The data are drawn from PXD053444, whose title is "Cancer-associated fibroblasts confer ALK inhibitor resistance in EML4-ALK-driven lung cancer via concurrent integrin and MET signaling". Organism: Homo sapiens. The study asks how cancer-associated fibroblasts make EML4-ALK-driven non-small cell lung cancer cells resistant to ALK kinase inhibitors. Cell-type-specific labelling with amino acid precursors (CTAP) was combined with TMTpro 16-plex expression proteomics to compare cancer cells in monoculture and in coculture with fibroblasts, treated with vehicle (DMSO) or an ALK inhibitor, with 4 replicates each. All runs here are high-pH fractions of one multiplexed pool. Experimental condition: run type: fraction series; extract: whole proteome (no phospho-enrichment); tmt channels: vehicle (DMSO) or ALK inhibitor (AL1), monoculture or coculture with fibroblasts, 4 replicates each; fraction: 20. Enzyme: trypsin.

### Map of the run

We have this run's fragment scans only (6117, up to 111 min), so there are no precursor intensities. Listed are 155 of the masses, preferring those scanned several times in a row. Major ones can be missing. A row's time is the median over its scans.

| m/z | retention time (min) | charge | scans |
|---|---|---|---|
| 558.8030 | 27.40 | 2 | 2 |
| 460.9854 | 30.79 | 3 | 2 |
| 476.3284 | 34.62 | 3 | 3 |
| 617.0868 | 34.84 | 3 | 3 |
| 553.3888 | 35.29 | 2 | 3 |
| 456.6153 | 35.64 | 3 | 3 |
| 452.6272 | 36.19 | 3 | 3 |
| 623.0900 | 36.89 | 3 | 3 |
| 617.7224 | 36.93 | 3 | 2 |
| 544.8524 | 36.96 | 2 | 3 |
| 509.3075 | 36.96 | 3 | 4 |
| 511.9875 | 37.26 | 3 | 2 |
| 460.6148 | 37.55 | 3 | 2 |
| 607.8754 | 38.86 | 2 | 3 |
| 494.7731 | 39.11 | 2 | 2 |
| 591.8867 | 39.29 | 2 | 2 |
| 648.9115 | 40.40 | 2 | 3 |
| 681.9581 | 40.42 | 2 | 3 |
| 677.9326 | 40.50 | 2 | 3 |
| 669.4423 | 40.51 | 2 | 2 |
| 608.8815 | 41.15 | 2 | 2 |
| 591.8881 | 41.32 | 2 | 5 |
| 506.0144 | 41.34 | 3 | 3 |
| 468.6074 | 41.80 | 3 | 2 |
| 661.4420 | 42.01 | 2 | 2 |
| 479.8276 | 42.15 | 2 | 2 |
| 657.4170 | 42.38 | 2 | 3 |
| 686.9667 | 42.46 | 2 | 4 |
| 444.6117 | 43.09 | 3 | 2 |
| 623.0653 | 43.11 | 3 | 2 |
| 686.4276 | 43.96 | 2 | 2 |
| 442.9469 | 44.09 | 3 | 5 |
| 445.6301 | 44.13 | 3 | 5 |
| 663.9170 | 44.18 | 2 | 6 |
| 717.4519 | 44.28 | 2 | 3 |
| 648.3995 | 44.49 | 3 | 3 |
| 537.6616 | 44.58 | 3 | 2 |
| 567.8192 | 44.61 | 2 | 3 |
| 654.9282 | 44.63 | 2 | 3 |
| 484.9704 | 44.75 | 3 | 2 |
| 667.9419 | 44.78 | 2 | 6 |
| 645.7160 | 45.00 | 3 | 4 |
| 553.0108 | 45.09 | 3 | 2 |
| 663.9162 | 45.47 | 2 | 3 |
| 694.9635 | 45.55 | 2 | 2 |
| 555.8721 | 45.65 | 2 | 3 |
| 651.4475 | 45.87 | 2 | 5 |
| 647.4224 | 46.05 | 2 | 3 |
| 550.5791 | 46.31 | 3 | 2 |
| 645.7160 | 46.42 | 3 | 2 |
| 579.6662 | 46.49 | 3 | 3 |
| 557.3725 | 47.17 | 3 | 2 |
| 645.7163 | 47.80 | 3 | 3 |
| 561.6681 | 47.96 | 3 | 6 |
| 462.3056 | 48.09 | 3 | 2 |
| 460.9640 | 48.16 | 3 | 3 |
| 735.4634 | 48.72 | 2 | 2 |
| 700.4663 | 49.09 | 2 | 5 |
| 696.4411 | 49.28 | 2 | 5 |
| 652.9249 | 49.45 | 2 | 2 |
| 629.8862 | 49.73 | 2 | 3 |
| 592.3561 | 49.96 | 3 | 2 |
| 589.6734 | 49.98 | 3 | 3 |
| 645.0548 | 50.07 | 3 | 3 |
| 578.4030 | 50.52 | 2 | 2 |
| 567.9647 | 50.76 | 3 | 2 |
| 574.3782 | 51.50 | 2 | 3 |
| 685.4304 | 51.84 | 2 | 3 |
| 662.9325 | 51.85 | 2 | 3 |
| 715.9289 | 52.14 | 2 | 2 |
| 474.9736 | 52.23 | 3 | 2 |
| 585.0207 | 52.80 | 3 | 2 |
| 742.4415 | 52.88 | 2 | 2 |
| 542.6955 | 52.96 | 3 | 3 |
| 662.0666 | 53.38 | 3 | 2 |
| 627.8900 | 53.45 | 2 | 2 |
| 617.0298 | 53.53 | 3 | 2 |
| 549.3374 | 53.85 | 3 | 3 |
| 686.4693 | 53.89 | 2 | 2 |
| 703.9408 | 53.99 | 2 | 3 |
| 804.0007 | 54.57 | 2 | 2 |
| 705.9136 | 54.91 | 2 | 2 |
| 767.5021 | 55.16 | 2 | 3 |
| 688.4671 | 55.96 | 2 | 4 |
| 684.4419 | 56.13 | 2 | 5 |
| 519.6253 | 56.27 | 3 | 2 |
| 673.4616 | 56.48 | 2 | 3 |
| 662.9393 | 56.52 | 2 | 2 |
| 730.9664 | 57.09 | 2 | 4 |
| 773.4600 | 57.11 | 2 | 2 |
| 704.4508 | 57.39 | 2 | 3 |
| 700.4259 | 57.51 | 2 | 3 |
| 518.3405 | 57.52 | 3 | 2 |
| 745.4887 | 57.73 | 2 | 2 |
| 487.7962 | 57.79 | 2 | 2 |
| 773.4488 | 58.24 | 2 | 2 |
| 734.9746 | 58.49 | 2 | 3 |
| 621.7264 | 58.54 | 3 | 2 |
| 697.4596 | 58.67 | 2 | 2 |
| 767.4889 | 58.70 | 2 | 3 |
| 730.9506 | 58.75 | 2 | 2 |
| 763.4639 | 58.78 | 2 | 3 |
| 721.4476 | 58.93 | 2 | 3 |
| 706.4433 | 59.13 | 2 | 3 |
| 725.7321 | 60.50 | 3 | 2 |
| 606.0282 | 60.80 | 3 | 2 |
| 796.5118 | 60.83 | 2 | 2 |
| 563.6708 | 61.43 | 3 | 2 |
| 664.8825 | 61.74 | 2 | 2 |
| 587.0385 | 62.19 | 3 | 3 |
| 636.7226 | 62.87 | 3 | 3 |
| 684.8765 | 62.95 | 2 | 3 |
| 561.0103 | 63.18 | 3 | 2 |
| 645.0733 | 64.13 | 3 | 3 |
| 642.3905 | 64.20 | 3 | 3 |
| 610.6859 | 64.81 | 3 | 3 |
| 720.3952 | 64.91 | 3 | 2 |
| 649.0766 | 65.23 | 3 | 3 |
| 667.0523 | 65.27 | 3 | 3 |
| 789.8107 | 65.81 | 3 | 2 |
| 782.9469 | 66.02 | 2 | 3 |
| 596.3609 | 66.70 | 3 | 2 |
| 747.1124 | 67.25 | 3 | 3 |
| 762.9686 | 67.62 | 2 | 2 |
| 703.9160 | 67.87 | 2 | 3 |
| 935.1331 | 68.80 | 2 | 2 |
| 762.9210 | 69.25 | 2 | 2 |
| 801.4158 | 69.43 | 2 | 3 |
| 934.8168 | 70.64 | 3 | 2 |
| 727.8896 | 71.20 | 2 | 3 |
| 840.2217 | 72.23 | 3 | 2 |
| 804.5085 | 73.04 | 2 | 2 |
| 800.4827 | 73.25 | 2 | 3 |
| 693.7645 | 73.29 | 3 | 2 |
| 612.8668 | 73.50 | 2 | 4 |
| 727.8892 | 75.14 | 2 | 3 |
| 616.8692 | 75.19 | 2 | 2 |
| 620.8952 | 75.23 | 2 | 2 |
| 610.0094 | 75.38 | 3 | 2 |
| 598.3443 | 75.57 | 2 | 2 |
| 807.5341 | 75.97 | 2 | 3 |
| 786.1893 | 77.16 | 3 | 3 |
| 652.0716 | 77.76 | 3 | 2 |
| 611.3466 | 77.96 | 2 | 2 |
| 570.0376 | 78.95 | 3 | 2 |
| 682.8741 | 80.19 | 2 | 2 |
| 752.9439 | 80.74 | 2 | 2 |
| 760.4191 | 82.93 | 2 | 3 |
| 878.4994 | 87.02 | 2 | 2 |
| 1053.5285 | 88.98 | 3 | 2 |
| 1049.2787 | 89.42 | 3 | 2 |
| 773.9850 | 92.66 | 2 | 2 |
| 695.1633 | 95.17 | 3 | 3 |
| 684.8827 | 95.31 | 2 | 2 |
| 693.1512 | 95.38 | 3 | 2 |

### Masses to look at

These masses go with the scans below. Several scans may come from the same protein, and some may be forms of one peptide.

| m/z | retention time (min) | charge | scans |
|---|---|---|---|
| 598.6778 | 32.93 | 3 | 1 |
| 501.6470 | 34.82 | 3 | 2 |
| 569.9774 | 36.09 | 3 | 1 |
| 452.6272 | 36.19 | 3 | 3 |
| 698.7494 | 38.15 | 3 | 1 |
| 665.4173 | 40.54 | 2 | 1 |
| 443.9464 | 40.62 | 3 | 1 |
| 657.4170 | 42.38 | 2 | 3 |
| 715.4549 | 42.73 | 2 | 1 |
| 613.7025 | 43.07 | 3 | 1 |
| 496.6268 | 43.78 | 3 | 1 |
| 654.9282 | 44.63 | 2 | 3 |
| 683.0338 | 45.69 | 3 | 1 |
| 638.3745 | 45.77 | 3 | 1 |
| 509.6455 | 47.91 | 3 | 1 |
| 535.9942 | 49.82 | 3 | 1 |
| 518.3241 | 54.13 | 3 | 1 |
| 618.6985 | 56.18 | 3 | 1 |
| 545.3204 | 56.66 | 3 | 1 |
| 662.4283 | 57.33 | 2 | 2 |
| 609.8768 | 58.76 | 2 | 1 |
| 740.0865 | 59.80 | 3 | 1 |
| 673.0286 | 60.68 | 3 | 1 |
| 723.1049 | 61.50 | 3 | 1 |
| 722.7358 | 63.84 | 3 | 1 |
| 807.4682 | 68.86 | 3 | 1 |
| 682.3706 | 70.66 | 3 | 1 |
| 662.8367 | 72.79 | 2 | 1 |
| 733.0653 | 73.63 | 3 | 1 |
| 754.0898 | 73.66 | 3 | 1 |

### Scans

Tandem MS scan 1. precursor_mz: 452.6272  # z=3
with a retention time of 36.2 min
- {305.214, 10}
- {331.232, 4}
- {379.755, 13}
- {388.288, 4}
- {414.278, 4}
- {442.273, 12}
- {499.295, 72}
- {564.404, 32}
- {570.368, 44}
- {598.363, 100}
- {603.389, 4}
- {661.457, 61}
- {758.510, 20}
First choice: (+304.21)-HGVPPLK(+304.21)
Confidence: 99%
Could also be: n/a
From: Golgi-associated plant pathogenesis-related protein 1 (GLIPR2, Q9H4G4)
Peak identities:
- {305.214, 10} <intact tag>
- {331.232, 4} <y3(2+)>
- {379.755, 13} <y4(2+)>
- {388.288, 4} <unassigned>
- {414.278, 4} <a1>
- {442.273, 12} <b1>
- {499.295, 72} <b2>
- {564.404, 32} <y2>
- {570.368, 44} <a3>
- {598.363, 100} <b3>
- {603.389, 4} <unassigned>
- {661.457, 61} <y3>
- {758.510, 20} <y4>

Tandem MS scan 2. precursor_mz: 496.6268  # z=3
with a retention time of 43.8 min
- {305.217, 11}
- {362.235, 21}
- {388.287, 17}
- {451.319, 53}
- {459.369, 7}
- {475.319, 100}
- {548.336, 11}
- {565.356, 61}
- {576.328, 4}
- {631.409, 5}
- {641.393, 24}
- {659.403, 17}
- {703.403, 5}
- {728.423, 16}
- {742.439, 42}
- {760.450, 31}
First choice: (+304.21)-GLPSTYNK(+304.21)
Confidence: 99%
Could also be: n/a
From: Argininosuccinate lyase (ASL, P04424)
Peak identities:
- {305.217, 11} <unassigned>
- {362.235, 21} <b1>
- {388.287, 17} <unassigned>
- {451.319, 53} <y1>
- {459.369, 7} <unassigned>
- {475.319, 100} <b2>
- {548.336, 11} <y2-NH3>
- {565.356, 61} <y2>
- {576.328, 4} <unassigned>
- {631.409, 5} <a4>
- {641.393, 24} <b4-H2O>
- {659.403, 17} <b4>
- {703.403, 5} <unassigned>
- {728.423, 16} <y3>
- {742.439, 42} <b5-H2O>
- {760.450, 31} <b5>

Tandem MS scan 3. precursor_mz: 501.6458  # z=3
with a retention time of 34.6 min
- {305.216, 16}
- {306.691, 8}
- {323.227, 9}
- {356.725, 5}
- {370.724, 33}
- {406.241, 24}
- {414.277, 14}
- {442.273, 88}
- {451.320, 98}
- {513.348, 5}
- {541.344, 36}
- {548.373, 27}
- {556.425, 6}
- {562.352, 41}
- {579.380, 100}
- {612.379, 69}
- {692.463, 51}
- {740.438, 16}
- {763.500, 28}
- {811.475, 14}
First choice: (+304.21)-HVAQALQK(+304.21)
Confidence: 99%
Could also be: n/a
From: Plasminogen activator inhibitor 1 (SERPINE1, P05121)
Peak identities:
- {305.216, 16} <intact tag>
- {306.691, 8} <b3(2+)>
- {323.227, 9} <unassigned>
- {356.725, 5} <unassigned>
- {370.724, 33} <b4(2+)>
- {406.241, 24} <b5(2+)>
- {414.277, 14} <a1>
- {442.273, 88} <b1>
- {451.320, 98} <y1>
- {513.348, 5} <a2>
- {541.344, 36} <b2>
- {548.373, 27} <unassigned>
- {556.425, 6} <unassigned>
- {562.352, 41} <y2-NH3>
- {579.380, 100} <y2>
- {612.379, 69} <b3>
- {692.463, 51} <y3>
- {740.438, 16} <b4>
- {763.500, 28} <y4>
- {811.475, 14} <b5>

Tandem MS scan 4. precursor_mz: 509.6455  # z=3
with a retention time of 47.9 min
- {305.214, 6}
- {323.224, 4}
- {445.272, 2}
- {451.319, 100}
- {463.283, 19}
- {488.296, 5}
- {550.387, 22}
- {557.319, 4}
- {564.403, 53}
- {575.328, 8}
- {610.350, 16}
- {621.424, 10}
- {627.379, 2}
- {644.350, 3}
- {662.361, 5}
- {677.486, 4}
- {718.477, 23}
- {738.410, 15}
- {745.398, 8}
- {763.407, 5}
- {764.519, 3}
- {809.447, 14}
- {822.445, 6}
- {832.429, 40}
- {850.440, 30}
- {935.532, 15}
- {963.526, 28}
First choice: RIAFSSTSLLK(+304.21)
Confidence: 99%
Could also be: n/a
From: Acyl-coenzyme A thioesterase 9, mitochondrial (ACOT9, Q9Y305)
Peak identities:
- {305.214, 6} <intact tag>
- {323.224, 4} <unassigned>
- {445.272, 2} <unassigned>
- {451.319, 100} <y1>
- {463.283, 19} <unassigned>
- {488.296, 5} <b4>
- {550.387, 22} <unassigned>
- {557.319, 4} <b5-H2O>
- {564.403, 53} <y2>
- {575.328, 8} <b5>
- {610.350, 16} <unassigned>
- {621.424, 10} <unassigned>
- {627.379, 2} <unassigned>
- {644.350, 3} <b6-H2O>
- {662.361, 5} <b6>
- {677.486, 4} <y3>
- {718.477, 23} <unassigned>
- {738.410, 15} <unassigned>
- {745.398, 8} <b7-H2O>
- {763.407, 5} <b7>
- {764.519, 3} <y4>
- {809.447, 14} <unassigned>
- {822.445, 6} <a8>
- {832.429, 40} <b8-H2O>
- {850.440, 30} <b8>
- {935.532, 15} <a9>
- {963.526, 28} <b9>

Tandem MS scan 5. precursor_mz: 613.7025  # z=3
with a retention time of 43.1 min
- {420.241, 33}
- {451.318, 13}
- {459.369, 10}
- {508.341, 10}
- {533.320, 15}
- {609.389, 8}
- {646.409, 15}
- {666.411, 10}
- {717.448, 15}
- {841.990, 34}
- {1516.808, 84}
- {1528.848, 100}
First choice: (+304.21)-DLIAQARTGTGK(+304.21)
Confidence: 99%
Could also be: n/a
From: ATP-dependent RNA helicase DDX50 (DDX50, Q9BQ39) (or a close relative)
Peak identities:
- {420.241, 33} <b1>
- {451.318, 13} <y1>
- {459.369, 10} <unassigned>
- {508.341, 10} <y2>
- {533.320, 15} <b2>
- {609.389, 8} <y3>
- {646.409, 15} <b3>
- {666.411, 10} <y4>
- {717.448, 15} <b4>
- {841.990, 34} <unassigned>
- {1516.808, 84} <unassigned>
- {1528.848, 100} <unassigned>

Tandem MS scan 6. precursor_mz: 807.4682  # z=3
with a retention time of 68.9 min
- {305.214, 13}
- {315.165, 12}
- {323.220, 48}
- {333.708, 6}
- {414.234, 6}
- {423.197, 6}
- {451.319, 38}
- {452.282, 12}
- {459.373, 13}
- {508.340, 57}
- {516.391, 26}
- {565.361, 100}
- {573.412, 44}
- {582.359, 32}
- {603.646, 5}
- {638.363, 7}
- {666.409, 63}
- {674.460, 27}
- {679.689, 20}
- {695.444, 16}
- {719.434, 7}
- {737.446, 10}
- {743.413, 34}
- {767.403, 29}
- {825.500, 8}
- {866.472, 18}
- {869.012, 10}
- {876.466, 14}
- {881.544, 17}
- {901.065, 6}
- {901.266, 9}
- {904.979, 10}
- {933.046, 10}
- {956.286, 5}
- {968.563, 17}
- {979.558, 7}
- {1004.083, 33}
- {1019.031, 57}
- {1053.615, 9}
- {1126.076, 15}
First choice: TAAAVAAQSGILDRTISVIMK(+304.21)
Confidence: 99%
Could also be: n/a
From: Sulfide:quinone oxidoreductase, mitochondrial (SQOR, Q9Y6N5)
Peak identities:
- {305.214, 13} <intact tag>
- {315.165, 12} <b4>
- {323.220, 48} <unassigned>
- {333.708, 6} <unassigned>
- {414.234, 6} <b5>
- {423.197, 6} <unassigned>
- {451.319, 38} <y1>
- {452.282, 12} <unassigned>
- {459.373, 13} <unassigned>
- {508.340, 57} <unassigned>
- {516.391, 26} <unassigned>
- {565.361, 100} <unassigned>
- {573.412, 44} <unassigned>
- {582.359, 32} <y2>
- {603.646, 5} <unassigned>
- {638.363, 7} <unassigned>
- {666.409, 63} <unassigned>
- {674.460, 27} <unassigned>
- {679.689, 20} <unassigned>
- {695.444, 16} <y3>
- {719.434, 7} <unassigned>
- {737.446, 10} <unassigned>
- {743.413, 34} <unassigned>
- {767.403, 29} <unassigned>
- {825.500, 8} <y12(2+)>
- {866.472, 18} <unassigned>
- {869.012, 10} <y13(2+)>
- {876.466, 14} <unassigned>
- {881.544, 17} <y5>
- {901.065, 6} <unassigned>
- {901.266, 9} <unassigned>
- {904.979, 10} <unassigned>
- {933.046, 10} <y14(2+)>
- {956.286, 5} <unassigned>
- {968.563, 17} <y15(2+)>
- {979.558, 7} <unassigned>
- {1004.083, 33} <y16(2+)>
- {1019.031, 57} <unassigned>
- {1053.615, 9} <y17(2+)>
- {1126.076, 15} <unassigned>

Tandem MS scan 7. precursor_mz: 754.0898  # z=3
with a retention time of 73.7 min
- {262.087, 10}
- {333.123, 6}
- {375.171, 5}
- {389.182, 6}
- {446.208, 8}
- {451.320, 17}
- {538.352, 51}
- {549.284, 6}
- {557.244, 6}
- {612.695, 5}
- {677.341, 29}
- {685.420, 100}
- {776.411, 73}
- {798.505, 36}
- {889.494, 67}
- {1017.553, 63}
First choice: (+304.21)-EDQVIQLM(+15.99)NAIFSK(+304.21)
Confidence: 99%
Could also be: n/a
From: Dolichyl-diphosphooligosaccharide--protein glycosyltransferase subunit 2 (RPN2, P04844)
Peak identities:
- {262.087, 10} <int. M(+15.99)N>
- {333.123, 6} <int. M(+15.99)NA>
- {375.171, 5} <int. LM(+15.99)N>
- {389.182, 6} <unassigned>
- {446.208, 8} <int. LM(+15.99)NA>
- {451.320, 17} <y1>
- {538.352, 51} <y2>
- {549.284, 6} <b2>
- {557.244, 6} <unassigned>
- {612.695, 5} <unassigned>
- {677.341, 29} <b3>
- {685.420, 100} <y3>
- {776.411, 73} <b4>
- {798.505, 36} <y4>
- {889.494, 67} <b5>
- {1017.553, 63} <b6>

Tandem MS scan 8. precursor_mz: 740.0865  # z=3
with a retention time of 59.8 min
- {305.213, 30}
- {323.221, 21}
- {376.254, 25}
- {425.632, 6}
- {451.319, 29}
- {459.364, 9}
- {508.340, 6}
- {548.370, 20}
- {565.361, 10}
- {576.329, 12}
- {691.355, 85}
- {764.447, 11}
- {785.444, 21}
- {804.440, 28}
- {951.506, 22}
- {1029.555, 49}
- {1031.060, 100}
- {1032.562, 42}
First choice: (+304.21)-AAEDLFVNIRGYNK(+304.21)
Confidence: 99%
Could also be: n/a
From: Nck-associated protein 1 (NCKAP1, Q9Y2A7)
Peak identities:
- {305.213, 30} <intact tag>
- {323.221, 21} <unassigned>
- {376.254, 25} <b1>
- {425.632, 6} <unassigned>
- {451.319, 29} <y1>
- {459.364, 9} <unassigned>
- {508.340, 6} <unassigned>
- {548.370, 20} <unassigned>
- {565.361, 10} <y2>
- {576.329, 12} <b3>
- {691.355, 85} <b4>
- {764.447, 11} <y10(2+)>
- {785.444, 21} <y4>
- {804.440, 28} <b5>
- {951.506, 22} <b6>
- {1029.555, 49} <unassigned>
- {1031.060, 100} <unassigned>
- {1032.562, 42} <b7-H2O>

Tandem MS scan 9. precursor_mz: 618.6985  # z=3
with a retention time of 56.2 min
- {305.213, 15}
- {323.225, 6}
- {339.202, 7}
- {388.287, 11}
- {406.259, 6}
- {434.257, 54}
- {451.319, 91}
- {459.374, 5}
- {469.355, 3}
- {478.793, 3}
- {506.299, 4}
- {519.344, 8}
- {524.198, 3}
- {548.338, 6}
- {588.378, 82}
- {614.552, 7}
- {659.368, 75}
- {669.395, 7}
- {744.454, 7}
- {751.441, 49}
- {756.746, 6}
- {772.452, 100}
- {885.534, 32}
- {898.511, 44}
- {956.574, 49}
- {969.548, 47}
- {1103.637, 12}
First choice: (+304.21)-EPQLIAFYHK(+304.21)
Confidence: 99%
Could also be: n/a
From: Sodium/hydrogen exchanger 1 (SLC9A1, P19634)
Peak identities:
- {305.213, 15} <intact tag>
- {323.225, 6} <unassigned>
- {339.202, 7} <int. PQL>
- {388.287, 11} <unassigned>
- {406.259, 6} <a1>
- {434.257, 54} <b1>
- {451.319, 91} <y1>
- {459.374, 5} <unassigned>
- {469.355, 3} <unassigned>
- {478.793, 3} <unassigned>
- {506.299, 4} <unassigned>
- {519.344, 8} <unassigned>
- {524.198, 3} <unassigned>
- {548.338, 6} <unassigned>
- {588.378, 82} <y2>
- {614.552, 7} <unassigned>
- {659.368, 75} <b3>
- {669.395, 7} <unassigned>
- {744.454, 7} <a4>
- {751.441, 49} <y3>
- {756.746, 6} <unassigned>
- {772.452, 100} <b4>
- {885.534, 32} <b5>
- {898.511, 44} <y4>
- {956.574, 49} <b6>
- {969.548, 47} <y5>
- {1103.637, 12} <b7>

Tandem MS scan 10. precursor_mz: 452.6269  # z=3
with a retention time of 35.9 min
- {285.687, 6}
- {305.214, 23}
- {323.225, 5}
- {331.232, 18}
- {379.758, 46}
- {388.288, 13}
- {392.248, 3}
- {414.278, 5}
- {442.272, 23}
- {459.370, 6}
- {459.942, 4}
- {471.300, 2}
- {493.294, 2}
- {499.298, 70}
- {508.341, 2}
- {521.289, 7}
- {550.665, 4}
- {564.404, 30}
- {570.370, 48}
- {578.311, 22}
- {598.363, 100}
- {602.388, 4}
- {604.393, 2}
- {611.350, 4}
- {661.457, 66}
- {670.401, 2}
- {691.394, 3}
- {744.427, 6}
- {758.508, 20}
The same precursor as scan 1 and at about the same time. The peaks in common include scan 1's b1, b2, b3, y2, y3, y3(2+), y4 and y4(2+).
First choice: (+304.21)-HGVPPLK(+304.21)
Confidence: 95%
Could also be: n/a
From: Golgi-associated plant pathogenesis-related protein 1 (GLIPR2, Q9H4G4)
Peak identities:
- {285.687, 6} <unassigned>
- {305.214, 23} <intact tag>
- {323.225, 5} <unassigned>
- {331.232, 18} <y3(2+)>
- {379.758, 46} <y4(2+)>
- {388.288, 13} <unassigned>
- {392.248, 3} <unassigned>
- {414.278, 5} <a1>
- {442.272, 23} <b1>
- {459.370, 6} <unassigned>
- {459.942, 4} <unassigned>
- {471.300, 2} <a2>
- {493.294, 2} <unassigned>
- {499.298, 70} <b2>
- {508.341, 2} <unassigned>
- {521.289, 7} <unassigned>
- {550.665, 4} <unassigned>
- {564.404, 30} <y2>
- {570.370, 48} <a3>
- {578.311, 22} <unassigned>
- {598.363, 100} <b3>
- {602.388, 4} <unassigned>
- {604.393, 2} <unassigned>
- {611.350, 4} <unassigned>
- {661.457, 66} <y3>
- {670.401, 2} <unassigned>
- {691.394, 3} <unassigned>
- {744.427, 6} <unassigned>
- {758.508, 20} <y4>

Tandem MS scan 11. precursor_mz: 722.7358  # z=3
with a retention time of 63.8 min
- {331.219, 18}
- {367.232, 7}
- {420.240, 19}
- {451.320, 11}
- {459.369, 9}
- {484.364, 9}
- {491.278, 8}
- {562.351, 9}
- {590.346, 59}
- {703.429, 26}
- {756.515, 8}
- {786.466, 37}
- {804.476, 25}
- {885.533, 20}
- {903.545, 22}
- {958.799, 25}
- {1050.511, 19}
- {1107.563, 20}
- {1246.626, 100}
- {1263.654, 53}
First choice: (+304.21)-DAVITVPVFFNQAERR
Confidence: 90%
Could also be: n/a
From: Hypoxia up-regulated protein 1 (HYOU1, Q9Y4L1)
Peak identities:
- {331.219, 18} <y2>
- {367.232, 7} <unassigned>
- {420.240, 19} <b1>
- {451.320, 11} <unassigned>
- {459.369, 9} <unassigned>
- {484.364, 9} <unassigned>
- {491.278, 8} <b2>
- {562.351, 9} <a3>
- {590.346, 59} <b3>
- {703.429, 26} <b4>
- {756.515, 8} <unassigned>
- {786.466, 37} <b5-H2O>
- {804.476, 25} <b5>
- {885.533, 20} <b6-H2O>
- {903.545, 22} <b6>
- {958.799, 25} <unassigned>
- {1050.511, 19} <y8-NH3>
- {1107.563, 20} <unassigned>
- {1246.626, 100} <y10-NH3>
- {1263.654, 53} <y10>

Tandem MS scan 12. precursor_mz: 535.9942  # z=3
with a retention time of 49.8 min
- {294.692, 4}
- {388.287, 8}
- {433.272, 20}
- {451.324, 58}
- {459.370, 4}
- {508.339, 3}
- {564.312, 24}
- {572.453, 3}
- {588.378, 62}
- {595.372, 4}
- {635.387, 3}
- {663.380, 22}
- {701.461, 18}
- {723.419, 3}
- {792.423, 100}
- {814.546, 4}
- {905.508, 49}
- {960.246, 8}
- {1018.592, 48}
First choice: (+304.21)-QMVEILHK(+304.21)
Confidence: 99%
Could also be: n/a
From: Glutaredoxin-3 (GLRX3, O76003)
Peak identities:
- {294.692, 4} <y2(2+)>
- {388.287, 8} <unassigned>
- {433.272, 20} <b1>
- {451.324, 58} <y1>
- {459.370, 4} <unassigned>
- {508.339, 3} <unassigned>
- {564.312, 24} <b2>
- {572.453, 3} <unassigned>
- {588.378, 62} <y2>
- {595.372, 4} <unassigned>
- {635.387, 3} <a3>
- {663.380, 22} <b3>
- {701.461, 18} <y3>
- {723.419, 3} <unassigned>
- {792.423, 100} <b4>
- {814.546, 4} <y4>
- {905.508, 49} <b5>
- {960.246, 8} <unassigned>
- {1018.592, 48} <b6>

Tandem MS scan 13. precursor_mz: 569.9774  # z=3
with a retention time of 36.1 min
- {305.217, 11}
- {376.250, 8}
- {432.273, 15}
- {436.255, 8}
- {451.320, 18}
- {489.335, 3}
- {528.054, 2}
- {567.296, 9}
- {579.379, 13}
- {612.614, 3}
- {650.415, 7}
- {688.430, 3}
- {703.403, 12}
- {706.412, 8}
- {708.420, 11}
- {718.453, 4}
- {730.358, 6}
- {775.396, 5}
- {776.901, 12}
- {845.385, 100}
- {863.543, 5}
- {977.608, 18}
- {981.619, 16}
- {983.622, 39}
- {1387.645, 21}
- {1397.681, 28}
First choice: (+304.21)-MMYDQRQK(+304.21)
Confidence: 99%
Could also be: n/a
From: Nuclear migration protein nudC (NUDC, Q9Y266)
Peak identities:
- {305.217, 11} <intact tag>
- {376.250, 8} <unassigned>
- {432.273, 15} <y4(2+)>
- {436.255, 8} <b1>
- {451.320, 18} <y1>
- {489.335, 3} <unassigned>
- {528.054, 2} <unassigned>
- {567.296, 9} <b2>
- {579.379, 13} <y2>
- {612.614, 3} <unassigned>
- {650.415, 7} <unassigned>
- {688.430, 3} <unassigned>
- {703.403, 12} <unassigned>
- {706.412, 8} <unassigned>
- {708.420, 11} <unassigned>
- {718.453, 4} <y3-NH3>
- {730.358, 6} <b3>
- {775.396, 5} <unassigned>
- {776.901, 12} <unassigned>
- {845.385, 100} <b4>
- {863.543, 5} <y4>
- {977.608, 18} <unassigned>
- {981.619, 16} <unassigned>
- {983.622, 39} <unassigned>
- {1387.645, 21} <unassigned>
- {1397.681, 28} <unassigned>

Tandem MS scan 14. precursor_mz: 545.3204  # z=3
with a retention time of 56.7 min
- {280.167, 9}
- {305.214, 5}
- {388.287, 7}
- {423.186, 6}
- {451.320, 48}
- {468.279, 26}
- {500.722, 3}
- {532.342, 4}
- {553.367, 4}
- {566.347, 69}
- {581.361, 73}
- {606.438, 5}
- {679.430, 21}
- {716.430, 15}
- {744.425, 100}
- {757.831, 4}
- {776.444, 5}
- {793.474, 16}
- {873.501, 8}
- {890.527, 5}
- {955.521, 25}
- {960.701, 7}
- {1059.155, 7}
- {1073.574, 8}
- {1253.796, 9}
First choice: (+304.21)-YLYPNIDK(+304.21)
Confidence: 99%
Could also be: n/a
From: Signal transducer and activator of transcription 1-alpha/beta (STAT1, P42224)
Peak identities:
- {280.167, 9} <unassigned>
- {305.214, 5} <intact tag>
- {388.287, 7} <unassigned>
- {423.186, 6} <unassigned>
- {451.320, 48} <y1>
- {468.279, 26} <b1>
- {500.722, 3} <unassigned>
- {532.342, 4} <unassigned>
- {553.367, 4} <a2>
- {566.347, 69} <y2>
- {581.361, 73} <b2>
- {606.438, 5} <unassigned>
- {679.430, 21} <y3>
- {716.430, 15} <a3>
- {744.425, 100} <b3>
- {757.831, 4} <unassigned>
- {776.444, 5} <y4-NH3>
- {793.474, 16} <y4>
- {873.501, 8} <y5-NH3>
- {890.527, 5} <y5>
- {955.521, 25} <b5>
- {960.701, 7} <unassigned>
- {1059.155, 7} <unassigned>
- {1073.574, 8} <unassigned>
- {1253.796, 9} <unassigned>

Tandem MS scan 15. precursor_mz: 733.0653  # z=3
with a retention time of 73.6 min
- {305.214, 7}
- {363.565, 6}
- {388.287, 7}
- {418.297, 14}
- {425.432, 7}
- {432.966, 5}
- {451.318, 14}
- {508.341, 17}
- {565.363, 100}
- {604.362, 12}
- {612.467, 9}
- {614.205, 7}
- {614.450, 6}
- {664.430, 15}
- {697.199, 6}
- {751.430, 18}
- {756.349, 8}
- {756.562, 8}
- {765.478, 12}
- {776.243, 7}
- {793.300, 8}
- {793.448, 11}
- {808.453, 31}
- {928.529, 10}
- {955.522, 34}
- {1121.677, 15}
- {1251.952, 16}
First choice: (+304.21)-IADFGFSNEFTVGGK(+304.21)
Confidence: 99%
Could also be: n/a
From: MAP/microtubule affinity-regulating kinase 3 (MARK3, P27448)
Peak identities:
- {305.214, 7} <intact tag>
- {363.565, 6} <unassigned>
- {388.287, 7} <unassigned>
- {418.297, 14} <b1>
- {425.432, 7} <unassigned>
- {432.966, 5} <unassigned>
- {451.318, 14} <y1>
- {508.341, 17} <y2>
- {565.363, 100} <y3>
- {604.362, 12} <b3>
- {612.467, 9} <unassigned>
- {614.205, 7} <unassigned>
- {614.450, 6} <unassigned>
- {664.430, 15} <y4>
- {697.199, 6} <unassigned>
- {751.430, 18} <b4>
- {756.349, 8} <unassigned>
- {756.562, 8} <unassigned>
- {765.478, 12} <y5>
- {776.243, 7} <unassigned>
- {793.300, 8} <unassigned>
- {793.448, 11} <unassigned>
- {808.453, 31} <b5>
- {928.529, 10} <unassigned>
- {955.522, 34} <b6>
- {1121.677, 15} <unassigned>
- {1251.952, 16} <unassigned>

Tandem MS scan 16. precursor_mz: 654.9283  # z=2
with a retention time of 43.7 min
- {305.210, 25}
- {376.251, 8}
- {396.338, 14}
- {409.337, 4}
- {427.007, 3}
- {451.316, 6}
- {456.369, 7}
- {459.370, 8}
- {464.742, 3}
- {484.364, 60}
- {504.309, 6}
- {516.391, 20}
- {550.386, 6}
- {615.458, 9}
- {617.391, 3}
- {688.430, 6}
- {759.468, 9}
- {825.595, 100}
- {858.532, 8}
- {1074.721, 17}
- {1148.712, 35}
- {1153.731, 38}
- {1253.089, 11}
First choice: (+304.21)-AQLAAVK(+304.21)
Confidence: 90%
Could also be: n/a
From: HEAT repeat-containing protein 5A (HEATR5A, Q86XA9)
Peak identities:
- {305.210, 25} <unassigned>
- {376.251, 8} <b1>
- {396.338, 14} <unassigned>
- {409.337, 4} <unassigned>
- {427.007, 3} <unassigned>
- {451.316, 6} <y1>
- {456.369, 7} <unassigned>
- {459.370, 8} <unassigned>
- {464.742, 3} <unassigned>
- {484.364, 60} <unassigned>
- {504.309, 6} <b2>
- {516.391, 20} <unassigned>
- {550.386, 6} <y2>
- {615.458, 9} <unassigned>
- {617.391, 3} <b3>
- {688.430, 6} <b4>
- {759.468, 9} <b5>
- {825.595, 100} <unassigned>
- {858.532, 8} <b6>
- {1074.721, 17} <unassigned>
- {1148.712, 35} <unassigned>
- {1153.731, 38} <unassigned>
- {1253.089, 11} <unassigned>

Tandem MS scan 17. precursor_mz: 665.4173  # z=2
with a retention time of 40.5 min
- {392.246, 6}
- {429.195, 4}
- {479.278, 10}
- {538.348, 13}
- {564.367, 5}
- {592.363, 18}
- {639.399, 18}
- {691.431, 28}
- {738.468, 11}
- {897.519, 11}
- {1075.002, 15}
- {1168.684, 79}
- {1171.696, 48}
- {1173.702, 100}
First choice: (+304.21)-SSLVTSK(+304.21)
Confidence: 99%
Could also be: n/a
From: Alpha-endosulfine (ENSA, O43768)
Peak identities:
- {392.246, 6} <b1>
- {429.195, 4} <unassigned>
- {479.278, 10} <b2>
- {538.348, 13} <y2>
- {564.367, 5} <a3>
- {592.363, 18} <b3>
- {639.399, 18} <y3>
- {691.431, 28} <b4>
- {738.468, 11} <y4>
- {897.519, 11} <unassigned>
- {1075.002, 15} <unassigned>
- {1168.684, 79} <unassigned>
- {1171.696, 48} <unassigned>
- {1173.702, 100} <unassigned>

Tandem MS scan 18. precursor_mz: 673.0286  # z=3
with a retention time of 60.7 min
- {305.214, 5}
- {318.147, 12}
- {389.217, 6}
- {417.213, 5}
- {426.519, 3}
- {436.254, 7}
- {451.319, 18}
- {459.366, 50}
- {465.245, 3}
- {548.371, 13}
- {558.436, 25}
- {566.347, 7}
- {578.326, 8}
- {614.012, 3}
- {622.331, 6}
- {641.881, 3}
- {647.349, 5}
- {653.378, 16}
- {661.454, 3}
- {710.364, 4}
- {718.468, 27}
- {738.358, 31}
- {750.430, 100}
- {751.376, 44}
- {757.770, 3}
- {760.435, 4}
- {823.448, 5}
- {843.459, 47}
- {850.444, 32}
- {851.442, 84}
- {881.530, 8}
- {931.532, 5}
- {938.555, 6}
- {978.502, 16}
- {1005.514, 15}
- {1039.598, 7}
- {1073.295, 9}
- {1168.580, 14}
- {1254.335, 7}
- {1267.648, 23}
First choice: (+304.21)-C(+57.02)LC(+57.02)LPGYVPSDK(+304.21)
Confidence: 99%
Could also be: n/a
From: Latent-transforming growth factor beta-binding protein 1 (LTBP1, Q14766)
Peak identities:
- {305.214, 5} <intact tag>
- {318.147, 12} <int. PGY>
- {389.217, 6} <unassigned>
- {417.213, 5} <int. PGYV>
- {426.519, 3} <unassigned>
- {436.254, 7} <unassigned>
- {451.319, 18} <y1>
- {459.366, 50} <unassigned>
- {465.245, 3} <b1>
- {548.371, 13} <unassigned>
- {558.436, 25} <unassigned>
- {566.347, 7} <y2>
- {578.326, 8} <b2>
- {614.012, 3} <unassigned>
- {622.331, 6} <unassigned>
- {641.881, 3} <unassigned>
- {647.349, 5} <unassigned>
- {653.378, 16} <y3>
- {661.454, 3} <unassigned>
- {710.364, 4} <a3>
- {718.468, 27} <unassigned>
- {738.358, 31} <b3>
- {750.430, 100} <y4>
- {751.376, 44} <unassigned>
- {757.770, 3} <unassigned>
- {760.435, 4} <unassigned>
- {823.448, 5} <a4>
- {843.459, 47} <unassigned>
- {850.444, 32} <unassigned>
- {851.442, 84} <b4>
- {881.530, 8} <unassigned>
- {931.532, 5} <unassigned>
- {938.555, 6} <unassigned>
- {978.502, 16} <unassigned>
- {1005.514, 15} <b6>
- {1039.598, 7} <unassigned>
- {1073.295, 9} <unassigned>
- {1168.580, 14} <b7>
- {1254.335, 7} <unassigned>
- {1267.648, 23} <b8>

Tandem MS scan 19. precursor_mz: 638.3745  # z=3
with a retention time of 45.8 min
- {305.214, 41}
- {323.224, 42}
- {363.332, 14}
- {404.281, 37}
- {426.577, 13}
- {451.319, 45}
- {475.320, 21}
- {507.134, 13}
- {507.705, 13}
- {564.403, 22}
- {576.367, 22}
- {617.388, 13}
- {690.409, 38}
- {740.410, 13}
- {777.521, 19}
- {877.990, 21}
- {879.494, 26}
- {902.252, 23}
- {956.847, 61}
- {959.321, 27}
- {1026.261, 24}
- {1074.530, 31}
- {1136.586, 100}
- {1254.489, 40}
First choice: (+304.21)-VATNPSFDGRLK(+304.21)
Confidence: 99%
Could also be: n/a
From: Atlastin-2 (ATL2, Q8NHH9)
Peak identities:
- {305.214, 41} <intact tag>
- {323.224, 42} <unassigned>
- {363.332, 14} <unassigned>
- {404.281, 37} <b1>
- {426.577, 13} <unassigned>
- {451.319, 45} <y1>
- {475.320, 21} <b2>
- {507.134, 13} <unassigned>
- {507.705, 13} <unassigned>
- {564.403, 22} <y2>
- {576.367, 22} <b3>
- {617.388, 13} <unassigned>
- {690.409, 38} <b4>
- {740.410, 13} <unassigned>
- {777.521, 19} <y4>
- {877.990, 21} <unassigned>
- {879.494, 26} <unassigned>
- {902.252, 23} <unassigned>
- {956.847, 61} <unassigned>
- {959.321, 27} <unassigned>
- {1026.261, 24} <unassigned>
- {1074.530, 31} <unassigned>
- {1136.586, 100} <b8>
- {1254.489, 40} <unassigned>

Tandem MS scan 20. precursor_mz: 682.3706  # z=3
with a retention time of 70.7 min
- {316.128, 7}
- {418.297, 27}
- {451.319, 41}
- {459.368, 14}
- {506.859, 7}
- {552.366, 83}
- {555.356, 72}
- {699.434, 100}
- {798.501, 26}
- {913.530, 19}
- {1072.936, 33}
First choice: (+304.21)-LHWEDFDVFTK(+304.21)
Confidence: 99%
Could also be: n/a
From: Synaptojanin-2 (SYNJ2, O15056)
Peak identities:
- {316.128, 7} <int. WE>
- {418.297, 27} <b1>
- {451.319, 41} <y1>
- {459.368, 14} <unassigned>
- {506.859, 7} <unassigned>
- {552.366, 83} <y2>
- {555.356, 72} <b2>
- {699.434, 100} <y3>
- {798.501, 26} <y4>
- {913.530, 19} <y5>
- {1072.936, 33} <unassigned>

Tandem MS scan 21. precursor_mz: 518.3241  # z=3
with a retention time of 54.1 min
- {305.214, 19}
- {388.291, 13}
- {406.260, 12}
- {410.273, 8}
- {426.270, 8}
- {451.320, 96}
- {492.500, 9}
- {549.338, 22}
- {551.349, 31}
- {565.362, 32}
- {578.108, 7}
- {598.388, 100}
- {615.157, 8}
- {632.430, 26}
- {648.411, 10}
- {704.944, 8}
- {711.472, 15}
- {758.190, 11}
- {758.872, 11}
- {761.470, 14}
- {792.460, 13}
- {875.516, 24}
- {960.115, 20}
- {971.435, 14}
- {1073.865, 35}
First choice: (+304.21)-TLIENLNK(+304.21)
Confidence: 99%
Could also be: n/a
From: ER degradation-enhancing alpha-mannosidase-like protein 3 (EDEM3, Q9BZQ6)
Peak identities:
- {305.214, 19} <intact tag>
- {388.291, 13} <unassigned>
- {406.260, 12} <b1>
- {410.273, 8} <unassigned>
- {426.270, 8} <unassigned>
- {451.320, 96} <y1>
- {492.500, 9} <unassigned>
- {549.338, 22} <unassigned>
- {551.349, 31} <unassigned>
- {565.362, 32} <y2>
- {578.108, 7} <unassigned>
- {598.388, 100} <unassigned>
- {615.157, 8} <unassigned>
- {632.430, 26} <b3>
- {648.411, 10} <unassigned>
- {704.944, 8} <unassigned>
- {711.472, 15} <unassigned>
- {758.190, 11} <unassigned>
- {758.872, 11} <unassigned>
- {761.470, 14} <b4>
- {792.460, 13} <unassigned>
- {875.516, 24} <b5>
- {960.115, 20} <unassigned>
- {971.435, 14} <unassigned>
- {1073.865, 35} <unassigned>

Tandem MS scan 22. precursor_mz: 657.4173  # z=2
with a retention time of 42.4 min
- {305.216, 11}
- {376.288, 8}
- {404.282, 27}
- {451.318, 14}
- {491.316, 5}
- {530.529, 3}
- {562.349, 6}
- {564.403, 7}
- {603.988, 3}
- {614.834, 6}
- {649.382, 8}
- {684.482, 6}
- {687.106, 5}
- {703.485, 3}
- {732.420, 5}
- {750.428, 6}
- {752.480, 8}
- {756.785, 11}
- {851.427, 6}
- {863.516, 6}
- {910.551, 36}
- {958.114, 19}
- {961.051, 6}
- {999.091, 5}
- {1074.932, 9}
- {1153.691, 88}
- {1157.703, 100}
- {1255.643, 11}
First choice: (+304.21)-VSASTLK(+304.21)
Confidence: 99%
Could also be: n/a
From: Zinc finger protein 638 (ZNF638, Q14966) (or a close relative)
Peak identities:
- {305.216, 11} <intact tag>
- {376.288, 8} <a1>
- {404.282, 27} <b1>
- {451.318, 14} <y1>
- {491.316, 5} <b2>
- {530.529, 3} <unassigned>
- {562.349, 6} <b3>
- {564.403, 7} <y2>
- {603.988, 3} <unassigned>
- {614.834, 6} <unassigned>
- {649.382, 8} <b4>
- {684.482, 6} <unassigned>
- {687.106, 5} <unassigned>
- {703.485, 3} <unassigned>
- {732.420, 5} <b5-H2O>
- {750.428, 6} <b5>
- {752.480, 8} <y4>
- {756.785, 11} <unassigned>
- {851.427, 6} <unassigned>
- {863.516, 6} <b6>
- {910.551, 36} <y6>
- {958.114, 19} <unassigned>
- {961.051, 6} <unassigned>
- {999.091, 5} <unassigned>
- {1074.932, 9} <unassigned>
- {1153.691, 88} <unassigned>
- {1157.703, 100} <unassigned>
- {1255.643, 11} <unassigned>

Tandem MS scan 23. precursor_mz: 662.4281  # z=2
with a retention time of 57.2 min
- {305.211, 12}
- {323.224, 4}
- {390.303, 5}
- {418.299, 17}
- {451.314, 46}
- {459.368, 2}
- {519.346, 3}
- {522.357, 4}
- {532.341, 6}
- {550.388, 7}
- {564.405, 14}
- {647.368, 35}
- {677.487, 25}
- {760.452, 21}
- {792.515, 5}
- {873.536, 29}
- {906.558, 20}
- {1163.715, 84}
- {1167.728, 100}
First choice: (+304.21)-GGLDIIK(+304.21)
Confidence: 85%
Could also be: (+304.21)-GGLDILK(+304.21) [10%]
From: Glutaredoxin-3 (GLRX3, O76003) (or a close relative)
Peak identities for the first candidate:
- {305.211, 12} <unassigned>
- {323.224, 4} <unassigned>
- {390.303, 5} <unassigned>
- {418.299, 17} <unassigned>
- {451.314, 46} <unassigned>
- {459.368, 2} <unassigned>
- {519.346, 3} <unassigned>
- {522.357, 4} <unassigned>
- {532.341, 6} <b3>
- {550.388, 7} <unassigned>
- {564.405, 14} <y2>
- {647.368, 35} <b4>
- {677.487, 25} <y3>
- {760.452, 21} <b5>
- {792.515, 5} <y4>
- {873.536, 29} <b6>
- {906.558, 20} <unassigned>
- {1163.715, 84} <unassigned>
- {1167.728, 100} <unassigned>

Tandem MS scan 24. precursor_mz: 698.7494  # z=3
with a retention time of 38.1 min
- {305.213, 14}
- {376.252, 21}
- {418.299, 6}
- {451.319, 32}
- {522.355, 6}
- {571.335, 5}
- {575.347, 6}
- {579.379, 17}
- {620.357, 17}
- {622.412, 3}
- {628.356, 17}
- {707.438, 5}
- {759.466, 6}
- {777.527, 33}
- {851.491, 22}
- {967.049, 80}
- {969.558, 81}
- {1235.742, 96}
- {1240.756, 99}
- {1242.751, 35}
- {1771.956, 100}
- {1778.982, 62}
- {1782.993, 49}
First choice: (+304.21)-AAQLARAGTVGSQGAK(+304.21)
Confidence: 90%
Could also be: n/a
From: Prolyl 3-hydroxylase 3 (P3H3, Q8IVL6)
Peak identities:
- {305.213, 14} <intact tag>
- {376.252, 21} <b1>
- {418.299, 6} <unassigned>
- {451.319, 32} <y1>
- {522.355, 6} <y2>
- {571.335, 5} <unassigned>
- {575.347, 6} <b3>
- {579.379, 17} <y3>
- {620.357, 17} <unassigned>
- {622.412, 3} <unassigned>
- {628.356, 17} <unassigned>
- {707.438, 5} <y4>
- {759.466, 6} <b5>
- {777.527, 33} <unassigned>
- {851.491, 22} <y6>
- {967.049, 80} <unassigned>
- {969.558, 81} <unassigned>
- {1235.742, 96} <unassigned>
- {1240.756, 99} <unassigned>
- {1242.751, 35} <unassigned>
- {1771.956, 100} <unassigned>
- {1778.982, 62} <unassigned>
- {1782.993, 49} <unassigned>

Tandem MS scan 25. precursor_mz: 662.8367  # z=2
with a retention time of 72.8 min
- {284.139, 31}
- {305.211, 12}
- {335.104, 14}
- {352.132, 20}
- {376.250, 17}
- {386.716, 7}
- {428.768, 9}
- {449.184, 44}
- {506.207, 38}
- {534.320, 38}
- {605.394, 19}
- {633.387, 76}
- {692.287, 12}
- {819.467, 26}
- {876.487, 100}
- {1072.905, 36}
First choice: (+304.21)-ATGVWGPWM(+15.99)
Confidence: 98%
Could also be: n/a
From: Arylsulfatase B (ARSB, P15848)
Peak identities:
- {284.139, 31} <int. PW>
- {305.211, 12} <intact tag>
- {335.104, 14} <unassigned>
- {352.132, 20} <y2>
- {376.250, 17} <b1>
- {386.716, 7} <unassigned>
- {428.768, 9} <unassigned>
- {449.184, 44} <y3>
- {506.207, 38} <y4>
- {534.320, 38} <b3>
- {605.394, 19} <a4>
- {633.387, 76} <b4>
- {692.287, 12} <y5>
- {819.467, 26} <b5>
- {876.487, 100} <b6>
- {1072.905, 36} <unassigned>

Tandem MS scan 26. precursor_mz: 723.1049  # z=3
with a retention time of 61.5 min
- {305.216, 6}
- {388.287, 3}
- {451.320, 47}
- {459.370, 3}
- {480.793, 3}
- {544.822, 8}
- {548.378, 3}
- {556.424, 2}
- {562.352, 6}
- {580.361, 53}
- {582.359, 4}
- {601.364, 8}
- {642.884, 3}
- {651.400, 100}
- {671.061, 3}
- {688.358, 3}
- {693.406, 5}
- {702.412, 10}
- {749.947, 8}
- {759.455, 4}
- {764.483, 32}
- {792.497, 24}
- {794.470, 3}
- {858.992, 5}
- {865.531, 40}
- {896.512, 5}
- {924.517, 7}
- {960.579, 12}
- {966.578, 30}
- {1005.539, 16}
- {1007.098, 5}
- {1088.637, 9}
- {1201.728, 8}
First choice: (+304.21)-RGLSIEQLTTLAEK(+304.21)
Confidence: 99%
Could also be: n/a
From: Signal transducer and activator of transcription 3 (STAT3, P40763)
Peak identities:
- {305.216, 6} <intact tag>
- {388.287, 3} <unassigned>
- {451.320, 47} <y1>
- {459.370, 3} <unassigned>
- {480.793, 3} <b6(2+)>
- {544.822, 8} <b7(2+)>
- {548.378, 3} <unassigned>
- {556.424, 2} <unassigned>
- {562.352, 6} <y2-H2O>
- {580.361, 53} <y2>
- {582.359, 4} <unassigned>
- {601.364, 8} <b8(2+)>
- {642.884, 3} <b9-H2O(2+)>
- {651.400, 100} <y3>
- {671.061, 3} <unassigned>
- {688.358, 3} <unassigned>
- {693.406, 5} <b10-H2O(2+)>
- {702.412, 10} <b10(2+)>
- {749.947, 8} <b11-H2O(2+)>
- {759.455, 4} <unassigned>
- {764.483, 32} <y4>
- {792.497, 24} <unassigned>
- {794.470, 3} <b12(2+)>
- {858.992, 5} <b13(2+)>
- {865.531, 40} <y5>
- {896.512, 5} <unassigned>
- {924.517, 7} <unassigned>
- {960.579, 12} <b6>
- {966.578, 30} <y6>
- {1005.539, 16} <unassigned>
- {1007.098, 5} <unassigned>
- {1088.637, 9} <b7>
- {1201.728, 8} <b8>

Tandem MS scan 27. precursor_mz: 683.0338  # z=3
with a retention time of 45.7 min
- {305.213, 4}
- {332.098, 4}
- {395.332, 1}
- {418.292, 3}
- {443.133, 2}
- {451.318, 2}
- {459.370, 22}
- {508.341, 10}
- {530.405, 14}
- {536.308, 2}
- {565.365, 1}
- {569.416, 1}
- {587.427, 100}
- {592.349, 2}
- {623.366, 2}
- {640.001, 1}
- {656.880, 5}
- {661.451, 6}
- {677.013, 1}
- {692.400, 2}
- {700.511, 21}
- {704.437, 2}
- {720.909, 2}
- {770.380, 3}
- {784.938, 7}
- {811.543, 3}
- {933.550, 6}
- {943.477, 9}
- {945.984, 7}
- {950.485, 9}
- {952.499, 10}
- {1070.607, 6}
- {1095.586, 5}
First choice: (+304.21)-IFRQMDTNNDGK(+304.21)
Confidence: 90%
Could also be: n/a
From: Neuron-specific calcium-binding protein hippocalcin (HPCA, P84074) (or a close relative)
Peak identities:
- {305.213, 4} <intact tag>
- {332.098, 4} <unassigned>
- {395.332, 1} <unassigned>
- {418.292, 3} <b1>
- {443.133, 2} <unassigned>
- {451.318, 2} <y1>
- {459.370, 22} <unassigned>
- {508.341, 10} <y2>
- {530.405, 14} <unassigned>
- {536.308, 2} <unassigned>
- {565.365, 1} <b2>
- {569.416, 1} <unassigned>
- {587.427, 100} <unassigned>
- {592.349, 2} <unassigned>
- {623.366, 2} <y3>
- {640.001, 1} <unassigned>
- {656.880, 5} <unassigned>
- {661.451, 6} <unassigned>
- {677.013, 1} <unassigned>
- {692.400, 2} <unassigned>
- {700.511, 21} <unassigned>
- {704.437, 2} <b3-NH3>
- {720.909, 2} <unassigned>
- {770.380, 3} <b10(2+)>
- {784.938, 7} <unassigned>
- {811.543, 3} <unassigned>
- {933.550, 6} <unassigned>
- {943.477, 9} <unassigned>
- {945.984, 7} <unassigned>
- {950.485, 9} <unassigned>
- {952.499, 10} <y6>
- {1070.607, 6} <unassigned>
- {1095.586, 5} <b6>

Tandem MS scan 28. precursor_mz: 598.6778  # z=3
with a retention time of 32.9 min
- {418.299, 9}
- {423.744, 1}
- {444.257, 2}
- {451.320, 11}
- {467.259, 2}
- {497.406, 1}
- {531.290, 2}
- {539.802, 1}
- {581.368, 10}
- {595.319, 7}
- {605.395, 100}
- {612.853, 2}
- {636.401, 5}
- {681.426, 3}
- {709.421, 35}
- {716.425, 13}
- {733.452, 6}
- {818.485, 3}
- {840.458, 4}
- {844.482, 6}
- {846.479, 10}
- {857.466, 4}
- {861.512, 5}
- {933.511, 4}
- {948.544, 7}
First choice: (+304.21)-LYQHSQQPGK(+304.21)
Confidence: 99%
Could also be: n/a
From: Latent-transforming growth factor beta-binding protein 1 (LTBP1, Q14766)
Peak identities:
- {418.299, 9} <b1>
- {423.744, 1} <b4(2+)>
- {444.257, 2} <unassigned>
- {451.320, 11} <y1>
- {467.259, 2} <b5(2+)>
- {497.406, 1} <unassigned>
- {531.290, 2} <b6(2+)>
- {539.802, 1} <unassigned>
- {581.368, 10} <b2>
- {595.319, 7} <b7(2+)>
- {605.395, 100} <y3>
- {612.853, 2} <unassigned>
- {636.401, 5} <unassigned>
- {681.426, 3} <a3>
- {709.421, 35} <b3>
- {716.425, 13} <y4-NH3>
- {733.452, 6} <y4>
- {818.485, 3} <a4>
- {840.458, 4} <unassigned>
- {844.482, 6} <y5-NH3>
- {846.479, 10} <b4>
- {857.466, 4} <unassigned>
- {861.512, 5} <y5>
- {933.511, 4} <b5>
- {948.544, 7} <y6>

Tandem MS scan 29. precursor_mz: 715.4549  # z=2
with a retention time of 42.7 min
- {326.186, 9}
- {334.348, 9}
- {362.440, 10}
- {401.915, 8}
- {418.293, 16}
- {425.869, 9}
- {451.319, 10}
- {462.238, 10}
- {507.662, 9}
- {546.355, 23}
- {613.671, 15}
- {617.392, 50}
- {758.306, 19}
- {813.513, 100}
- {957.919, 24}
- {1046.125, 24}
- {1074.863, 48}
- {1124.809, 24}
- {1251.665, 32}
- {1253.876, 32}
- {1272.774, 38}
First choice: (+304.21)-LGAAPPPAK(+304.21)
Confidence: 95%
Could also be: n/a
From: Vacuolar protein sorting-associated protein 18 homolog (VPS18, Q9P253)
Peak identities:
- {326.186, 9} <unassigned>
- {334.348, 9} <unassigned>
- {362.440, 10} <unassigned>
- {401.915, 8} <unassigned>
- {418.293, 16} <b1>
- {425.869, 9} <unassigned>
- {451.319, 10} <y1>
- {462.238, 10} <unassigned>
- {507.662, 9} <unassigned>
- {546.355, 23} <b3>
- {613.671, 15} <unassigned>
- {617.392, 50} <b4>
- {758.306, 19} <unassigned>
- {813.513, 100} <y5>
- {957.919, 24} <unassigned>
- {1046.125, 24} <unassigned>
- {1074.863, 48} <unassigned>
- {1124.809, 24} <unassigned>
- {1251.665, 32} <unassigned>
- {1253.876, 32} <unassigned>
- {1272.774, 38} <unassigned>

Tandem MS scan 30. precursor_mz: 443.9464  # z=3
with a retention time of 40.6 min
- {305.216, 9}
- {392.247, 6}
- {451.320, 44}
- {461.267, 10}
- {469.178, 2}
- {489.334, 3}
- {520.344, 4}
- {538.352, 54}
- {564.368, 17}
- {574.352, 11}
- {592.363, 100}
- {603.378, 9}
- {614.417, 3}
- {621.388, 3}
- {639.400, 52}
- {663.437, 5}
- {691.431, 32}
Same neutral mass as scan 17, in a different charge state and at about the same time. Recurring here: scan 17's b1, b3, b4, y2 and y3.
First choice: (+304.21)-SSLVTSK(+304.21)
Confidence: 99%
Could also be: n/a
From: Alpha-endosulfine (ENSA, O43768)
Peak identities:
- {305.216, 9} <intact tag>
- {392.247, 6} <b1>
- {451.320, 44} <y1>
- {461.267, 10} <b2-H2O>
- {469.178, 2} <unassigned>
- {489.334, 3} <unassigned>
- {520.344, 4} <y2-H2O>
- {538.352, 54} <y2>
- {564.368, 17} <a3>
- {574.352, 11} <b3-H2O>
- {592.363, 100} <b3>
- {603.378, 9} <unassigned>
- {614.417, 3} <unassigned>
- {621.388, 3} <y3-H2O>
- {639.400, 52} <y3>
- {663.437, 5} <a4>
- {691.431, 32} <b4>

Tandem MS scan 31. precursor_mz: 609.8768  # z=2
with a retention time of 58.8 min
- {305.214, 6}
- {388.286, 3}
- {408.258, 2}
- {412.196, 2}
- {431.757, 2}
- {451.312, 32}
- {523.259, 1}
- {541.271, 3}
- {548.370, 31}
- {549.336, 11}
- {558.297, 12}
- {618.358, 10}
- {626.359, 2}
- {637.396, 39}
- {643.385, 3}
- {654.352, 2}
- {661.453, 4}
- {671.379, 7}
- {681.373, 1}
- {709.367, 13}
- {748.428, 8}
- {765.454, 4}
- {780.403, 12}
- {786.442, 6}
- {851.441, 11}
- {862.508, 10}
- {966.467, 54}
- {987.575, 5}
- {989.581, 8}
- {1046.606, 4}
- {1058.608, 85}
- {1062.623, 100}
First choice: unidentified

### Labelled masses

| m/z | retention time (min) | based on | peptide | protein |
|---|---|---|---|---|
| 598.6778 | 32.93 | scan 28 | (+304.21)-LYQHSQQPGK(+304.21) | LTBP1 |
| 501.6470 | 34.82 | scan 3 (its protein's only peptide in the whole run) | (+304.21)-HVAQALQK(+304.21) | SERPINE1 (rests on one peptide) |
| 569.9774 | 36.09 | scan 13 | (+304.21)-MMYDQRQK(+304.21) | NUDC |
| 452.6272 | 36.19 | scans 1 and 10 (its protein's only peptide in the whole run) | (+304.21)-HGVPPLK(+304.21) | GLIPR2 (rests on one peptide) |
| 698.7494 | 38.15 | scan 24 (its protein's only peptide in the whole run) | (+304.21)-AAQLARAGTVGSQGAK(+304.21) | P3H3 (rests on one peptide) |
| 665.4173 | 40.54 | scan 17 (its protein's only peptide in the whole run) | (+304.21)-SSLVTSK(+304.21) | ENSA (rests on one peptide) |
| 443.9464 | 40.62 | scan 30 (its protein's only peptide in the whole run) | (+304.21)-SSLVTSK(+304.21) | ENSA (rests on one peptide) |
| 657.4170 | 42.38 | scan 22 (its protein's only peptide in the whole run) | (+304.21)-VSASTLK(+304.21) | ZNF638 (or a close relative) (rests on one peptide) |
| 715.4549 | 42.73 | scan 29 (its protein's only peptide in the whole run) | (+304.21)-LGAAPPPAK(+304.21) | VPS18 (rests on one peptide) |
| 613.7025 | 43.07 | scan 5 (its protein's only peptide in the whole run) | (+304.21)-DLIAQARTGTGK(+304.21) | DDX50 (or a close relative) (rests on one peptide) |
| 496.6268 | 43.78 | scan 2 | (+304.21)-GLPSTYNK(+304.21) | ASL |
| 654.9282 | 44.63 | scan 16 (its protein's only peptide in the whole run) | (+304.21)-AQLAAVK(+304.21) | HEATR5A (rests on one peptide) |
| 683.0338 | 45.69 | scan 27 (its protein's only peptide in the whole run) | (+304.21)-IFRQMDTNNDGK(+304.21) | HPCA (or a close relative) (rests on one peptide) |
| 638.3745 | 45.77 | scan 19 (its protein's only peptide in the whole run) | (+304.21)-VATNPSFDGRLK(+304.21) | ATL2 (rests on one peptide) |
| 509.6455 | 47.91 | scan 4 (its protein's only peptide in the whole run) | RIAFSSTSLLK(+304.21) | ACOT9 (rests on one peptide) |
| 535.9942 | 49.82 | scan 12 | (+304.21)-QMVEILHK(+304.21) | GLRX3 |
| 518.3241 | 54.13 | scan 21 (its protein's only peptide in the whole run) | (+304.21)-TLIENLNK(+304.21) | EDEM3 (rests on one peptide) |
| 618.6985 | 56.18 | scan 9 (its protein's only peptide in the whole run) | (+304.21)-EPQLIAFYHK(+304.21) | SLC9A1 (rests on one peptide) |
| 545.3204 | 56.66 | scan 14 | (+304.21)-YLYPNIDK(+304.21) | STAT1 |
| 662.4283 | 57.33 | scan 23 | (+304.21)-GGLDIIK(+304.21) | GLRX3 (or a close relative) |
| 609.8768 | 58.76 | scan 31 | unassigned | - |
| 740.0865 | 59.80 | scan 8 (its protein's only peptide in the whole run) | (+304.21)-AAEDLFVNIRGYNK(+304.21) | NCKAP1 (rests on one peptide) |
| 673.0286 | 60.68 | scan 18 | (+304.21)-C(+57.02)LC(+57.02)LPGYVPSDK(+304.21) | LTBP1 |
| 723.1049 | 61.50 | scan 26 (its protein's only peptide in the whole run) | (+304.21)-RGLSIEQLTTLAEK(+304.21) | STAT3 (rests on one peptide) |
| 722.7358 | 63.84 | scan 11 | (+304.21)-DAVITVPVFFNQAERR | HYOU1 |
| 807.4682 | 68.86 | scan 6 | TAAAVAAQSGILDRTISVIMK(+304.21) | SQOR |
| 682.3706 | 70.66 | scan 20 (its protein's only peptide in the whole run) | (+304.21)-LHWEDFDVFTK(+304.21) | SYNJ2 (rests on one peptide) |
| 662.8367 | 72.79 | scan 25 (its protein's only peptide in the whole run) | (+304.21)-ATGVWGPWM(+15.99) | ARSB (rests on one peptide) |
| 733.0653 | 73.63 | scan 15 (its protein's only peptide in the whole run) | (+304.21)-IADFGFSNEFTVGGK(+304.21) | MARK3 (rests on one peptide) |
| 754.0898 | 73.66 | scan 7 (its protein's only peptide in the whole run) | (+304.21)-EDQVIQLM(+15.99)NAIFSK(+304.21) | RPN2 (rests on one peptide) |

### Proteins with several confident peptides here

- Scans 12 and 23: 2 peptides of Glutaredoxin-3 (GLRX3, O76003). These scans cover residues 164-171 and 211-217 of its 335 residues. 1 of the peptides could also come from a close relative.
- Scans 18 and 28: 2 peptides of Latent-transforming growth factor beta-binding protein 1 (LTBP1, Q14766). These scans cover residues 442-451 and 1690-1701 of its 1721 residues.